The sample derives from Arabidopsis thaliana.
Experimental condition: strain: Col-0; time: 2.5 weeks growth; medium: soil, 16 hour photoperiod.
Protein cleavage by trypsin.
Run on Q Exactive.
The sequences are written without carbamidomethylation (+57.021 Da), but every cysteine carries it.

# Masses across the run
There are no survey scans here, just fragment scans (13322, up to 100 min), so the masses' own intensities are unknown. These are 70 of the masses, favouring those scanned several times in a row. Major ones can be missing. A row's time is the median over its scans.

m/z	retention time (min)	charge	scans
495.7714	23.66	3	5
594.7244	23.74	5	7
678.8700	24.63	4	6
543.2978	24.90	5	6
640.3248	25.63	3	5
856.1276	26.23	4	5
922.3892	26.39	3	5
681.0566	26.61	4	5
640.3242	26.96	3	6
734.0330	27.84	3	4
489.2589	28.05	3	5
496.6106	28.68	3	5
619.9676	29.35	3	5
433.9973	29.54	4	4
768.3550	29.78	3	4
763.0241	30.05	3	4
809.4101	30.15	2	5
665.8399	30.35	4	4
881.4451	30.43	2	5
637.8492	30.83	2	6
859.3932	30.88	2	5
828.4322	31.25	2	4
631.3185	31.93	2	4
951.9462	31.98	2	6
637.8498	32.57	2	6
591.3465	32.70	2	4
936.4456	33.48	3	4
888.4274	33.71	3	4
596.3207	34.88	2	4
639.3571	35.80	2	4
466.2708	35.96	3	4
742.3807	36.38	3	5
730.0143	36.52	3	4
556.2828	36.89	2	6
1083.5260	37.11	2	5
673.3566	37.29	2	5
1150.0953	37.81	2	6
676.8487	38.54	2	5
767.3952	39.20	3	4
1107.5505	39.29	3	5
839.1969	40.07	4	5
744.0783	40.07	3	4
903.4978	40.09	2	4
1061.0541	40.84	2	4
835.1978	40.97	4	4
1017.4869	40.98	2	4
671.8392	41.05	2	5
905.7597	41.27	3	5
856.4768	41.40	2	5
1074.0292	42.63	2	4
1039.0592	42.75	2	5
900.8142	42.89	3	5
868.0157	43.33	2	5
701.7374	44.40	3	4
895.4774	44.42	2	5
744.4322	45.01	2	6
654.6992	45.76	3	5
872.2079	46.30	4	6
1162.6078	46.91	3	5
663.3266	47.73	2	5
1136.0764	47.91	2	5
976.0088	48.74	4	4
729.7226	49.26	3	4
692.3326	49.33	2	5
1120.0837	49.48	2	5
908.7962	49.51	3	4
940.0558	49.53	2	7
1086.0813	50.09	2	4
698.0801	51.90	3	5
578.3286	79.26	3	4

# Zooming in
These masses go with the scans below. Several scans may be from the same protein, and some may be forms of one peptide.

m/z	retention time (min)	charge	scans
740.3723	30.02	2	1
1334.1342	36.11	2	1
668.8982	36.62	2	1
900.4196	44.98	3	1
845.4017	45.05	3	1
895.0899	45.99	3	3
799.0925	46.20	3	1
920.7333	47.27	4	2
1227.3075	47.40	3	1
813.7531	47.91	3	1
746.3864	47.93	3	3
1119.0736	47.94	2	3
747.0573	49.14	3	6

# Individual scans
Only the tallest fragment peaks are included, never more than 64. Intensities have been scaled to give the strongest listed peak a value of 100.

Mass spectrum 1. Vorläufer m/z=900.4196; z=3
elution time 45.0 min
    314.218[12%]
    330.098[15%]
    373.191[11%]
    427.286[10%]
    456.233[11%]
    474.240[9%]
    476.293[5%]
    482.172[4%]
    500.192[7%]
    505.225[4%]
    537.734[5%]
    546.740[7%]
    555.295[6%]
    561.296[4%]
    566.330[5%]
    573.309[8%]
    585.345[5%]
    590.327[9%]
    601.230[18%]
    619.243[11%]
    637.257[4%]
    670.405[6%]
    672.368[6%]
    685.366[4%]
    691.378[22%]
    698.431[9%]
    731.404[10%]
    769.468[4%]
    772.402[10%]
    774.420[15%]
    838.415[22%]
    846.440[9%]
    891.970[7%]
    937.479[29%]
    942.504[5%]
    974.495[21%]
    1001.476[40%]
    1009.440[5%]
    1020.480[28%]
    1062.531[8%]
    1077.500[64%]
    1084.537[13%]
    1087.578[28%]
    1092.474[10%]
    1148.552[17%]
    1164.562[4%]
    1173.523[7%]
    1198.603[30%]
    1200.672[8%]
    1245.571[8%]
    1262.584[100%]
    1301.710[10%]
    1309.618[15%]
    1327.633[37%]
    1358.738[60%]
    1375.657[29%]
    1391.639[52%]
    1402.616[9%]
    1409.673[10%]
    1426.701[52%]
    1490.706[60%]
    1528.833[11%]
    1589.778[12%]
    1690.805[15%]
Shortlist:
1. EAM[+15.9949]STTPFQTVVENFYM[+15.9949]TNSITR - secure, 99%
Identified fragments:
    314.218[12%] n/a
    330.098[15%] n/a
    373.191[11%] internal PFQ
    427.286[10%] n/a
    456.233[11%] n/a
    474.240[9%] internal TPFQ
    476.293[5%] y(4)+
    482.172[4%] n/a
    500.192[7%] n/a
    505.225[4%] n/a
    537.734[5%] n/a
    546.740[7%] n/a
    555.295[6%] n/a
    561.296[4%] n/a
    566.330[5%] n/a
    573.309[8%] y(5)-NH3+
    585.345[5%] n/a
    590.327[9%] y(5)+
    601.230[18%] n/a
    619.243[11%] b(6)-H2O+
    637.257[4%] b(6)+
    670.405[6%] n/a
    672.368[6%] n/a
    685.366[4%] n/a
    691.378[22%] y(6)+
    698.431[9%] n/a
    731.404[10%] n/a
    769.468[4%] n/a
    772.402[10%] n/a
    774.420[15%] y(7)-CH4SO+
    838.415[22%] y(7)+
    846.440[9%] n/a
    891.970[7%] n/a
    937.479[29%] y(8)-CH4SO+
    942.504[5%] n/a
    974.495[21%] n/a
    1001.476[40%] y(8)+
    1009.440[5%] b(9)+
    1020.480[28%] n/a
    1062.531[8%] n/a
    1077.500[64%] n/a
    1084.537[13%] n/a
    1087.578[28%] n/a
    1092.474[10%] b(10)-H2O+
    1148.552[17%] y(9)+
    1164.562[4%] n/a
    1173.523[7%] n/a
    1198.603[30%] n/a
    1200.672[8%] n/a
    1245.571[8%] y(10)-NH3+
    1262.584[100%] y(10)+
    1301.710[10%] n/a
    1309.618[15%] n/a
    1327.633[37%] y(11)-CH4SO+
    1358.738[60%] n/a
    1375.657[29%] n/a
    1391.639[52%] y(11)+
    1402.616[9%] n/a
    1409.673[10%] n/a
    1426.701[52%] y(12)-CH4SO+
    1490.706[60%] y(12)+
    1528.833[11%] n/a
    1589.778[12%] y(13)+
    1690.805[15%] y(14)+
Probably co-isolated: SAIGIGTLLQDGLGDTIR/2 at m/z 900.50, with 846.440 (y(8)+) | 974.495 (y(9)+) | 1087.578 (y(10)+) | 1200.672 (y(11)+) | 1301.710 (y(12)+) | 1358.738 (y(13)+)

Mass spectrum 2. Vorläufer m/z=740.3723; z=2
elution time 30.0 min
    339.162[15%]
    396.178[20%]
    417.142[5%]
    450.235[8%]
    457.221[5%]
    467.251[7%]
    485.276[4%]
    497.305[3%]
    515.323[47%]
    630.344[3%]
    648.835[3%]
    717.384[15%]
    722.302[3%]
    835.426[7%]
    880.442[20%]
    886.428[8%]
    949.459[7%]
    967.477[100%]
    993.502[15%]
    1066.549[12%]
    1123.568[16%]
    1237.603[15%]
Shortlist:
1. ELNGVSYSDPATVK - secure, 99%
Identified fragments:
    339.162[15%] b(3)-H2O+
    396.178[20%] n/a
    417.142[5%] n/a
    450.235[8%] n/a
    457.221[5%] n/a
    467.251[7%] n/a
    485.276[4%] n/a
    497.305[3%] y(5)-H2O+
    515.323[47%] y(5)+
    630.344[3%] y(6)+
    648.835[3%] n/a
    717.384[15%] y(7)+
    722.302[3%] n/a
    835.426[7%] n/a
    880.442[20%] y(8)+
    886.428[8%] n/a
    949.459[7%] y(9)-H2O+
    967.477[100%] y(9)+
    993.502[15%] n/a
    1066.549[12%] y(10)+
    1123.568[16%] y(11)+
    1237.603[15%] y(12)+

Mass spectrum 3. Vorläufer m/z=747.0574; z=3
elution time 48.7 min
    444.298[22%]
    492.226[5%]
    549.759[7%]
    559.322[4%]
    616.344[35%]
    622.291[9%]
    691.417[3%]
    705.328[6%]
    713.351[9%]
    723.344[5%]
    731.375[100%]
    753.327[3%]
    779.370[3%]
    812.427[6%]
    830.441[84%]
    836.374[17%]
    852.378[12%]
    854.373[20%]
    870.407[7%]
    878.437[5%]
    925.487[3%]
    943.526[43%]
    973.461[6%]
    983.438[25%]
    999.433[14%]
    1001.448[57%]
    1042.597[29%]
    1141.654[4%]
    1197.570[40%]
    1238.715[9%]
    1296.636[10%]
Shortlist:
1. MPTFFETFPVVLVDGDGIVR - secure, 98%
Identified fragments:
    444.298[22%] y(4)+
    492.226[5%] n/a
    549.759[7%] n/a
    559.322[4%] y(5)+
    616.344[35%] y(6)+
    622.291[9%] internal PTFFE
    691.417[3%] n/a
    705.328[6%] n/a
    713.351[9%] n/a
    723.344[5%] n/a
    731.375[100%] y(7)+
    753.327[3%] b(6)+
    779.370[3%] n/a
    812.427[6%] y(8)-H2O+
    830.441[84%] y(8)+
    836.374[17%] b(7)-H2O+
    852.378[12%] n/a
    854.373[20%] b(7)+
    870.407[7%] n/a
    878.437[5%] n/a
    925.487[3%] n/a
    943.526[43%] y(9)+
    973.461[6%] n/a
    983.438[25%] b(8)-H2O+
    999.433[14%] n/a
    1001.448[57%] b(8)+
    1042.597[29%] y(10)+
    1141.654[4%] y(11)+
    1197.570[40%] b(10)+
    1238.715[9%] y(12)+
    1296.636[10%] b(11)+

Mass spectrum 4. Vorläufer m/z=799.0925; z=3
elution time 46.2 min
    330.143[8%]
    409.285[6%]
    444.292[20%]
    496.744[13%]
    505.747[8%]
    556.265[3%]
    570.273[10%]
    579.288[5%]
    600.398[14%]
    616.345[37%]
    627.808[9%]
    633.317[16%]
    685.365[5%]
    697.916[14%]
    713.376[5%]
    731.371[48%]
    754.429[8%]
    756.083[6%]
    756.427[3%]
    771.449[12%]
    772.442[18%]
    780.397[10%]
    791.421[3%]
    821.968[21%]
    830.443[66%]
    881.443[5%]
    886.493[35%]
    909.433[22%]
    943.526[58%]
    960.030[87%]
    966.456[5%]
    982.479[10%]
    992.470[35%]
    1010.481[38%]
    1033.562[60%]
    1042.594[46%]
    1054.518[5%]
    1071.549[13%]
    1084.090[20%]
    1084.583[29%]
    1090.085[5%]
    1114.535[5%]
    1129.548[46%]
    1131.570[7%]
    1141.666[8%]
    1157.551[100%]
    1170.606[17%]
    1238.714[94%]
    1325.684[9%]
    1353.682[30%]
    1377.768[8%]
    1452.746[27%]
Compared with scan 3, this peptide measures about 156.11 Da heavier. The peaks in common include that scan's y(4)+, y(6)+, y(7)+, y(8)+, y(9)+, y(10)+, y(11)+ and y(12)+. Shifted by that mass: scan 3's b(6)+ to 909.433 (b(7)+ here), b(7)+ to 1010.481 (b(8)+ here), b(8)+ to 1157.551 (b(9)+ here), b(10)+ to 1353.682 (b(11)+ here), b(11)+ to 1452.746 (b(12)+ here).
Shortlist:
1. RMPTFFETFPVVLVDGDGIVR - secure, 99%
Identified fragments:
    330.143[8%] n/a
    409.285[6%] internal PVVL
    444.292[20%] y(4)+
    496.744[13%] b(8)-H2O++
    505.747[8%] b(8)++
    556.265[3%] n/a
    570.273[10%] b(9)-H2O++
    579.288[5%] n/a
    600.398[14%] n/a
    616.345[37%] y(6)+
    627.808[9%] b(10)++
    633.317[16%] b(5)+
    685.365[5%] n/a
    697.916[14%] n/a
    713.376[5%] n/a
    731.371[48%] y(7)+
    754.429[8%] n/a
    756.083[6%] n/a
    756.427[3%] n/a
    771.449[12%] n/a
    772.442[18%] n/a
    780.397[10%] b(6)+
    791.421[3%] n/a
    821.968[21%] n/a
    830.443[66%] y(8)+
    881.443[5%] a(7)+
    886.493[35%] n/a
    909.433[22%] b(7)+
    943.526[58%] y(9)+
    960.030[87%] n/a
    966.456[5%] n/a
    982.479[10%] n/a
    992.470[35%] b(8)-H2O+
    1010.481[38%] b(8)+
    1033.562[60%] n/a
    1042.594[46%] y(10)+
    1054.518[5%] n/a
    1071.549[13%] n/a
    1084.090[20%] n/a
    1084.583[29%] n/a
    1090.085[5%] n/a
    1114.535[5%] n/a
    1129.548[46%] n/a
    1131.570[7%] n/a
    1141.666[8%] y(11)+
    1157.551[100%] b(9)+
    1170.606[17%] n/a
    1238.714[94%] y(12)+
    1325.684[9%] a(11)+
    1353.682[30%] b(11)+
    1377.768[8%] n/a
    1452.746[27%] b(12)+

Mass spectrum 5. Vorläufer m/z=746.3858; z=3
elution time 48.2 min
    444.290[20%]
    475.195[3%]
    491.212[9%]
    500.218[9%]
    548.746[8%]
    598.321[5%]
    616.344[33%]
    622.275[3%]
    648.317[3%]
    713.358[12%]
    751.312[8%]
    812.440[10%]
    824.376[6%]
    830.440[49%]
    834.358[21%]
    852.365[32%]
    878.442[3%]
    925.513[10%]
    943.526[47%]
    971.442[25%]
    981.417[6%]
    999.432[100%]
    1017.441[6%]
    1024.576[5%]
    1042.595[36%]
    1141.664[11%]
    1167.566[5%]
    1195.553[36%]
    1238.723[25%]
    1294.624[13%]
Shortlist:
1. M[+15.9949]PT[-18.0106]FFETFPVVLVDGDGIVR - uncertain, 40%
2. M[+15.9949]PTFFE[-18.0106]TFPVVLVDGDGIVR - outside chance, 35%
3. M[+15.9949]PTFFET[-18.0106]FPVVLVDGDGIVR - outside chance, 10%
Localization is not certain.
Identified fragments for the first candidate:
    444.290[20%] y(4)+
    475.195[3%] n/a
    491.212[9%] n/a
    500.218[9%] n/a
    548.746[8%] n/a
    598.321[5%] n/a
    616.344[33%] y(6)+
    622.275[3%] b(5)+
    648.317[3%] n/a
    713.358[12%] y(7)-H2O+
    751.312[8%] b(6)+
    812.440[10%] n/a
    824.376[6%] n/a
    830.440[49%] y(8)+
    834.358[21%] b(7)-H2O+
    852.365[32%] b(7)+
    878.442[3%] n/a
    925.513[10%] y(9)-H2O+
    943.526[47%] y(9)+
    971.442[25%] a(8)+
    981.417[6%] b(8)-H2O+
    999.432[100%] b(8)+
    1017.441[6%] n/a
    1024.576[5%] y(10)-H2O+
    1042.595[36%] y(10)+
    1141.664[11%] y(11)+
    1167.566[5%] a(10)+
    1195.553[36%] b(10)+
    1238.723[25%] y(12)+
    1294.624[13%] b(11)+

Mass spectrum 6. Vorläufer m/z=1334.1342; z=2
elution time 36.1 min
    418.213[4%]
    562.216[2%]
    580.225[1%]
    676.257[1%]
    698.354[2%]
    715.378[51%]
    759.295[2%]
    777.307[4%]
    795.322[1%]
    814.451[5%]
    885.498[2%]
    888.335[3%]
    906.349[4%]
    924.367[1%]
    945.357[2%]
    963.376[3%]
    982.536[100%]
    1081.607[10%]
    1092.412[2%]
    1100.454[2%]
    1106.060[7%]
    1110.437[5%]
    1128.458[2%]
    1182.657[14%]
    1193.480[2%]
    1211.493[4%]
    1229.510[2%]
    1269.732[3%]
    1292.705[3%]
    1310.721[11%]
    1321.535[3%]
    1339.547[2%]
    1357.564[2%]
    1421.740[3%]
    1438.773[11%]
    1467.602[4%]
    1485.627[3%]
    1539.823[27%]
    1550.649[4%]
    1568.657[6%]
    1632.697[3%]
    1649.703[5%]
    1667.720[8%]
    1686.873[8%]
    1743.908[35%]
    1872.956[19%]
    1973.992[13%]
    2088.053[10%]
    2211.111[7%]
Shortlist:
1. EGTYENTEGFTQQTVPAVPTVGDAR - secure, 99%
Identified fragments:
    418.213[4%] y(4)+
    562.216[2%] b(5)-H2O+
    580.225[1%] b(5)+
    676.257[1%] b(6)-H2O+
    698.354[2%] y(7)-NH3+
    715.378[51%] y(7)+
    759.295[2%] n/a
    777.307[4%] b(7)-H2O+
    795.322[1%] b(7)+
    814.451[5%] y(8)+
    885.498[2%] y(9)+
    888.335[3%] n/a
    906.349[4%] b(8)-H2O+
    924.367[1%] b(8)+
    945.357[2%] n/a
    963.376[3%] b(9)-H2O+
    982.536[100%] y(10)+
    1081.607[10%] y(11)+
    1092.412[2%] n/a
    1100.454[2%] a(10)+
    1106.060[7%] n/a
    1110.437[5%] b(10)-H2O+
    1128.458[2%] b(10)+
    1182.657[14%] y(12)+
    1193.480[2%] n/a
    1211.493[4%] b(11)-H2O+
    1229.510[2%] b(11)+
    1269.732[3%] n/a
    1292.705[3%] y(13)-H2O+
    1310.721[11%] y(13)+
    1321.535[3%] n/a
    1339.547[2%] b(12)-H2O+
    1357.564[2%] b(12)+
    1421.740[3%] y(14)-NH3+
    1438.773[11%] y(14)+
    1467.602[4%] b(13)-H2O+
    1485.627[3%] b(13)+
    1539.823[27%] y(15)+
    1550.649[4%] n/a
    1568.657[6%] b(14)-H2O+
    1632.697[3%] n/a
    1649.703[5%] n/a
    1667.720[8%] b(15)-H2O+
    1686.873[8%] y(16)+
    1743.908[35%] y(17)+
    1872.956[19%] y(18)+
    1973.992[13%] y(19)+
    2088.053[10%] y(20)+
    2211.111[7%] n/a

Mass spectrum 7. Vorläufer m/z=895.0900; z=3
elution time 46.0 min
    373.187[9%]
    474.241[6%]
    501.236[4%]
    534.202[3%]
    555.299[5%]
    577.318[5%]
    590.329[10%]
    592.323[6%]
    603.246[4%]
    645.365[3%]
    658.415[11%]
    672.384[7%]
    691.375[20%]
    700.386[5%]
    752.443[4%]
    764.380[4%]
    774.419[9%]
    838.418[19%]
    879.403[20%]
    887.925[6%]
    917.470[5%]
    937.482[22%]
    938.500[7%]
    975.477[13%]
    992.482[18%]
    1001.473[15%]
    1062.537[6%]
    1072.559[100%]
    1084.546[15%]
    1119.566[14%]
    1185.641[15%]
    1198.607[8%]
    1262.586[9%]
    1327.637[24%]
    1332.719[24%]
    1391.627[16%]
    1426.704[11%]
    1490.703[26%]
Relative to scan 1, this peptide measures about 15.99 Da lighter. Shared peaks include scan 1's y(5)+, y(6)+, y(7)+, y(8)+, y(10)+, y(11)+ and y(12)+.
Shortlist:
1. EAMSTTPFQTVVENFYM[+15.9949]TNSITR - probable, 90%
Identified fragments:
    373.187[9%] internal PFQ
    474.241[6%] n/a
    501.236[4%] y(8)++
    534.202[3%] n/a
    555.299[5%] n/a
    577.318[5%] n/a
    590.329[10%] y(5)+
    592.323[6%] n/a
    603.246[4%] b(6)-H2O+
    645.365[3%] n/a
    658.415[11%] n/a
    672.384[7%] n/a
    691.375[20%] y(6)+
    700.386[5%] n/a
    752.443[4%] n/a
    764.380[4%] n/a
    774.419[9%] n/a
    838.418[19%] y(7)+
    879.403[20%] n/a
    887.925[6%] n/a
    917.470[5%] n/a
    937.482[22%] y(8)-CH4SO+
    938.500[7%] n/a
    975.477[13%] n/a
    992.482[18%] n/a
    1001.473[15%] y(8)+
    1062.537[6%] n/a
    1072.559[100%] n/a
    1084.546[15%] y(9)-CH4SO+
    1119.566[14%] n/a
    1185.641[15%] n/a
    1198.607[8%] n/a
    1262.586[9%] y(10)+
    1327.637[24%] y(11)-CH4SO+
    1332.719[24%] n/a
    1391.627[16%] y(11)+
    1426.704[11%] y(12)-CH4SO+
    1490.703[26%] y(12)+

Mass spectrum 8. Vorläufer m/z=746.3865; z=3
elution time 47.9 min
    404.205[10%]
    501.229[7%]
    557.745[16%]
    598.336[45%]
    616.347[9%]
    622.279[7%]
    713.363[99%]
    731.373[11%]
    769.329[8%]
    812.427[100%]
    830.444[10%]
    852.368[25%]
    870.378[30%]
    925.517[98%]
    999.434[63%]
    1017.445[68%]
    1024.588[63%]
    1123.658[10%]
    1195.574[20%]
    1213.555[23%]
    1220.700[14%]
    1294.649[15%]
Shortlist: unidentified

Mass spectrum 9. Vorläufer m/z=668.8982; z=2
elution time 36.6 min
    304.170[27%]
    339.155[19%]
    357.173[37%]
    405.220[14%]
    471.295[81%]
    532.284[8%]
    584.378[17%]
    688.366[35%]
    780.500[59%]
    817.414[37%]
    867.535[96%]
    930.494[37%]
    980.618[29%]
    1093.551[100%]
Shortlist:
1. ENLISPVLPQVK - probable, 90%
Identified fragments:
    304.170[27%] n/a
    339.155[19%] n/a
    357.173[37%] n/a
    405.220[14%] n/a
    471.295[81%] y(4)+
    532.284[8%] n/a
    584.378[17%] y(5)+
    688.366[35%] n/a
    780.500[59%] y(7)+
    817.414[37%] n/a
    867.535[96%] y(8)+
    930.494[37%] n/a
    980.618[29%] y(9)+
    1093.551[100%] n/a

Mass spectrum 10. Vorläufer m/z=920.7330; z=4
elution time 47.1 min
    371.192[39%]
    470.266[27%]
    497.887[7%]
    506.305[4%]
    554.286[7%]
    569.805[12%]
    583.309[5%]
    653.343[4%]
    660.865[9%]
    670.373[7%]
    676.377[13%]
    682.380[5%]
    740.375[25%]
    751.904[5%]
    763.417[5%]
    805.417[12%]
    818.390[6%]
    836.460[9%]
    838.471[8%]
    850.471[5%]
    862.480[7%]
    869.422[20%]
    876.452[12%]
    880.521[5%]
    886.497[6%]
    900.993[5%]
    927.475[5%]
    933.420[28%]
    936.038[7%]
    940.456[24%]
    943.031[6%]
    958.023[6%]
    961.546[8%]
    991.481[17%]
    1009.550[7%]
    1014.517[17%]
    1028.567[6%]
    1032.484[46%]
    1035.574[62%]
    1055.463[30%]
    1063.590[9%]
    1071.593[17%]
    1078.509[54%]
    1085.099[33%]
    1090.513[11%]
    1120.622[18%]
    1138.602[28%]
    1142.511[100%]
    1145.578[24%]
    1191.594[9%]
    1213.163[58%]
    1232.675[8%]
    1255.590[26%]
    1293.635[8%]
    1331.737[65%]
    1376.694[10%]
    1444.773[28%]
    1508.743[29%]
Shortlist:
1. DALAVVGDIIHQVKPDEIVGVAGQLSDAESM[+15.9949]M[+15.9949]VLK - secure, 99%
Identified fragments:
    371.192[39%] b(4)+
    470.266[27%] b(5)+
    497.887[7%] n/a
    506.305[4%] y(4)+
    554.286[7%] internal PDEIV
    569.805[12%] n/a
    583.309[5%] n/a
    653.343[4%] y(5)+
    660.865[9%] n/a
    670.373[7%] n/a
    676.377[13%] y(6)-CH4SO+
    682.380[5%] n/a
    740.375[25%] y(6)+
    751.904[5%] n/a
    763.417[5%] n/a
    805.417[12%] y(7)-CH4SO+
    818.390[6%] n/a
    836.460[9%] b(16)++
    838.471[8%] n/a
    850.471[5%] n/a
    862.480[7%] n/a
    869.422[20%] y(7)+
    876.452[12%] y(8)-CH4SO+
    880.521[5%] n/a
    886.497[6%] n/a
    900.993[5%] b(17)++
    927.475[5%] n/a
    933.420[28%] n/a
    936.038[7%] n/a
    940.456[24%] y(8)+
    943.031[6%] n/a
    958.023[6%] n/a
    961.546[8%] n/a
    991.481[17%] y(9)-CH4SO+
    1009.550[7%] n/a
    1014.517[17%] n/a
    1028.567[6%] n/a
    1032.484[46%] n/a
    1035.574[62%] b(20)++
    1055.463[30%] y(9)+
    1063.590[9%] n/a
    1071.593[17%] n/a
    1078.509[54%] y(10)-CH4SO+
    1085.099[33%] b(21)++
    1090.513[11%] n/a
    1120.622[18%] b(22)++
    1138.602[28%] n/a
    1142.511[100%] y(10)+
    1145.578[24%] n/a
    1191.594[9%] y(11)-CH4SO+
    1213.163[58%] b(24)++
    1232.675[8%] b(12)+
    1255.590[26%] y(11)+
    1293.635[8%] n/a
    1331.737[65%] b(13)+
    1376.694[10%] n/a
    1444.773[28%] n/a
    1508.743[29%] n/a
Probably co-isolated: VVVKDEPLEEISEFLVDNDDVLDK/3 at m/z 920.47, with 818.390 (y(7)+) | 880.521 (b(8)+) | 933.420 (y(8)+) | 1032.484 (y(9)+) | 1138.602 (b(10)+) | 1145.578 (y(10)+)

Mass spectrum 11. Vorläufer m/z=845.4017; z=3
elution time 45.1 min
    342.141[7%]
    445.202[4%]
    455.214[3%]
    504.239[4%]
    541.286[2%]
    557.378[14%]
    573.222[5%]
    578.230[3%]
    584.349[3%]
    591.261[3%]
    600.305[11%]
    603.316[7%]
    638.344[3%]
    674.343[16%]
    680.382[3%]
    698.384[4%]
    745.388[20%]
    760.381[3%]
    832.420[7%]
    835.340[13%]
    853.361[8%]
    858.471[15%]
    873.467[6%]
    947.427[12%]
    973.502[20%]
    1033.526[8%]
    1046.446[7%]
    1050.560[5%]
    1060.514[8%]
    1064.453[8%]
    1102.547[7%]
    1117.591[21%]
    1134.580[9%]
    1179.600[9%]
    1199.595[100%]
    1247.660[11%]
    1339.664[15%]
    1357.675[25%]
Shortlist:
1. QFWEFDPNLGTPEDLAAVEEAR - secure, 99%
Identified fragments:
    342.141[7%] n/a
    445.202[4%] n/a
    455.214[3%] internal PEDL
    504.239[4%] y(4)+
    541.286[2%] n/a
    557.378[14%] n/a
    573.222[5%] n/a
    578.230[3%] internal WEFD
    584.349[3%] n/a
    591.261[3%] b(4)+
    600.305[11%] y(11)++
    603.316[7%] y(5)+
    638.344[3%] n/a
    674.343[16%] y(6)+
    680.382[3%] n/a
    698.384[4%] n/a
    745.388[20%] y(7)+
    760.381[3%] n/a
    832.420[7%] y(16)-H2O++
    835.340[13%] b(6)-H2O+
    853.361[8%] b(6)+
    858.471[15%] y(8)+
    873.467[6%] n/a
    947.427[12%] n/a
    973.502[20%] y(9)+
    1033.526[8%] n/a
    1046.446[7%] b(8)-H2O+
    1050.560[5%] n/a
    1060.514[8%] n/a
    1064.453[8%] b(8)+
    1102.547[7%] y(10)+
    1117.591[21%] n/a
    1134.580[9%] n/a
    1179.600[9%] n/a
    1199.595[100%] y(11)+
    1247.660[11%] n/a
    1339.664[15%] y(13)-H2O+
    1357.675[25%] y(13)+

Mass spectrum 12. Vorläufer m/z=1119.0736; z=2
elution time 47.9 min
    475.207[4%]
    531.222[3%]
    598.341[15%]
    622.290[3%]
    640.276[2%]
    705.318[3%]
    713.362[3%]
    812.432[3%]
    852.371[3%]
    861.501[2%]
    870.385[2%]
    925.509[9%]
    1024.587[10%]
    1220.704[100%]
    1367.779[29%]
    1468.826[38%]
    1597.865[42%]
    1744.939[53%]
Shortlist:
1. M[+15.9949]PTFFETFPVVLVDGD[-18.0106]GIVR - favoured, 70%
2. MP[+15.9949]TFFETFPVVLVDGD[-18.0106]GIVR - outside chance, 10%
Localization is not certain.
Identified fragments for the first candidate:
    475.207[4%] b(4)-H2O+
    531.222[3%] n/a
    598.341[15%] y(6)+
    622.290[3%] internal PTFFE
    640.276[2%] b(5)+
    705.318[3%] n/a
    713.362[3%] y(7)+
    812.432[3%] y(8)+
    852.371[3%] b(7)-H2O+
    861.501[2%] n/a
    870.385[2%] b(7)+
    925.509[9%] y(9)+
    1024.587[10%] y(10)+
    1220.704[100%] y(12)+
    1367.779[29%] y(13)+
    1468.826[38%] y(14)+
    1597.865[42%] y(15)+
    1744.939[53%] y(16)+

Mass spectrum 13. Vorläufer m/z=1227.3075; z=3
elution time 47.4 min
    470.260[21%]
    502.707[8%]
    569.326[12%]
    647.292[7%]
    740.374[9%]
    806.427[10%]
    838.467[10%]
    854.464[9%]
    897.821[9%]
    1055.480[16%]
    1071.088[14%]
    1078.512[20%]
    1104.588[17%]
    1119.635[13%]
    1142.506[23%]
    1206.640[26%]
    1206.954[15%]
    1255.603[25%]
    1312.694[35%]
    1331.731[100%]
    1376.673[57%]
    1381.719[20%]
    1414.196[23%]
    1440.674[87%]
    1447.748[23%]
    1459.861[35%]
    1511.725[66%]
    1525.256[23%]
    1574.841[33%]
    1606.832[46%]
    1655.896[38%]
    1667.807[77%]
The same neutral mass as scan 10, in a different charge state and at about the same time. Shared peaks include that scan's b(5)+, b(13)+, y(6)+, y(9)+, y(10)+ and y(11)+.
Shortlist:
1. DALAVVGDIIHQVKPDEIVGVAGQLSDAESM[+15.9949]M[+15.9949]VLK - probable, 90%
Identified fragments:
    470.260[21%] b(5)+
    502.707[8%] n/a
    569.326[12%] b(6)+
    647.292[7%] n/a
    740.374[9%] y(6)+
    806.427[10%] n/a
    838.467[10%] n/a
    854.464[9%] b(9)+
    897.821[9%] n/a
    1055.480[16%] y(9)+
    1071.088[14%] n/a
    1078.512[20%] y(10)-CH4SO+
    1104.588[17%] b(11)+
    1119.635[13%] n/a
    1142.506[23%] y(10)+
    1206.640[26%] n/a
    1206.954[15%] n/a
    1255.603[25%] y(11)+
    1312.694[35%] n/a
    1331.731[100%] b(13)+
    1376.673[57%] y(13)-CH4SO+
    1381.719[20%] n/a
    1414.196[23%] n/a
    1440.674[87%] y(13)+
    1447.748[23%] n/a
    1459.861[35%] n/a
    1511.725[66%] y(14)+
    1525.256[23%] n/a
    1574.841[33%] n/a
    1606.832[46%] n/a
    1655.896[38%] n/a
    1667.807[77%] y(16)+

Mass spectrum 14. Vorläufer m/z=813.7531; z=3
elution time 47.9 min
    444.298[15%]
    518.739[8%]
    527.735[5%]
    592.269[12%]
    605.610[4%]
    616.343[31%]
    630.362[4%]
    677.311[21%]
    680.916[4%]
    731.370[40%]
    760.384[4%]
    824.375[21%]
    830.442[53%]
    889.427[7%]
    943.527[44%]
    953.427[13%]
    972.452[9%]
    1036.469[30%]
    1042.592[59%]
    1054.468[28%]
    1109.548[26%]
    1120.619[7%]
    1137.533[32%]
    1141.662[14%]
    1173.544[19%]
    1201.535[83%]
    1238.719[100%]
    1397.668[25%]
Shortlist:
1. [+27.9949]-RM[+15.9949]PTFFETFPVVLVDGDGIVR - uncertain, 45%
2. RM[+15.9949]PT[+27.9949]FFETFPVVLVDGDGIVR - outside chance, 30%
3. [+27.9949]-RMP[+15.9949]TFFETFPVVLVDGDGIVR - outside chance, 5%
Localization is not certain.
Identified fragments for the first candidate:
    444.298[15%] y(4)+
    518.739[8%] b(8)-H2O++
    527.735[5%] b(8)++
    592.269[12%] b(9)-H2O++
    605.610[4%] n/a
    616.343[31%] y(6)+
    630.362[4%] n/a
    677.311[21%] b(5)+
    680.916[4%] n/a
    731.370[40%] y(7)+
    760.384[4%] b(6)-CH4SO+
    824.375[21%] b(6)+
    830.442[53%] y(8)+
    889.427[7%] b(7)-CH4SO+
    943.527[44%] y(9)+
    953.427[13%] b(7)+
    972.452[9%] n/a
    1036.469[30%] b(8)-H2O+
    1042.592[59%] y(10)+
    1054.468[28%] b(8)+
    1109.548[26%] n/a
    1120.619[7%] n/a
    1137.533[32%] b(9)-CH4SO+
    1141.662[14%] y(11)+
    1173.544[19%] a(9)+
    1201.535[83%] b(9)+
    1238.719[100%] y(12)+
    1397.668[25%] b(11)+

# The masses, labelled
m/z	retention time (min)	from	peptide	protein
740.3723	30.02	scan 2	ELNGVSYSDPATVK	psbB
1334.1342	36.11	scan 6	EGTYENTEGFTQQTVPAVPTVGDAR	EMB1467
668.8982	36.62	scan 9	ENLISPVLPQVK	CAS1
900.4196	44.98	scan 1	EAM[+15.9949]STTPFQTVVENFYM[+15.9949]TNSITR	EMB1467
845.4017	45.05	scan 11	QFWEFDPNLGTPEDLAAVEEAR	CAS1
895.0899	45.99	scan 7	EAMSTTPFQTVVENFYM[+15.9949]TNSITR	EMB1467
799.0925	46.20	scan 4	RMPTFFETFPVVLVDGDGIVR	psbB
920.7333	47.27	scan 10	DALAVVGDIIHQVKPDEIVGVAGQLSDAESM[+15.9949]M[+15.9949]VLK	EMB1467
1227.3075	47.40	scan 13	DALAVVGDIIHQVKPDEIVGVAGQLSDAESM[+15.9949]M[+15.9949]VLK	EMB1467
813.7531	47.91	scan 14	[+27.9949]-RM[+15.9949]PTFFETFPVVLVDGDGIVR (site uncertain)	psbB
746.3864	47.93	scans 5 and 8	M[+15.9949]PT[-18.0106]FFETFPVVLVDGDGIVR (site uncertain)	psbB
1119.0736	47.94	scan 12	M[+15.9949]PTFFETFPVVLVDGD[-18.0106]GIVR (uncertain)	psbB, if the peptide is right
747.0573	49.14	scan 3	MPTFFETFPVVLVDGDGIVR	psbB

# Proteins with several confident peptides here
- Scans 1, 6, 7, 10 and 13: 3 peptides of NADH dehydrogenase [ubiquinone] iron-sulfur protein 1, mitochondrial (EMB1467, Q9FGI6). These scans cover residues 363-397, 627-651 and 708-730 of its 748 residues.
- Scans 2, 3, 4, 5 and 14: 3 peptides of Photosystem II CP47 reaction center protein (psbB, P56777). These scans cover residues 358-378 and 405-418 of its 508 residues. Scan 12 may belong here too.
- Scans 9 and 11: 2 peptides of Cycloartenol synthase (CAS1, P38605). These scans cover residues 24-45 and 70-81 of its 759 residues.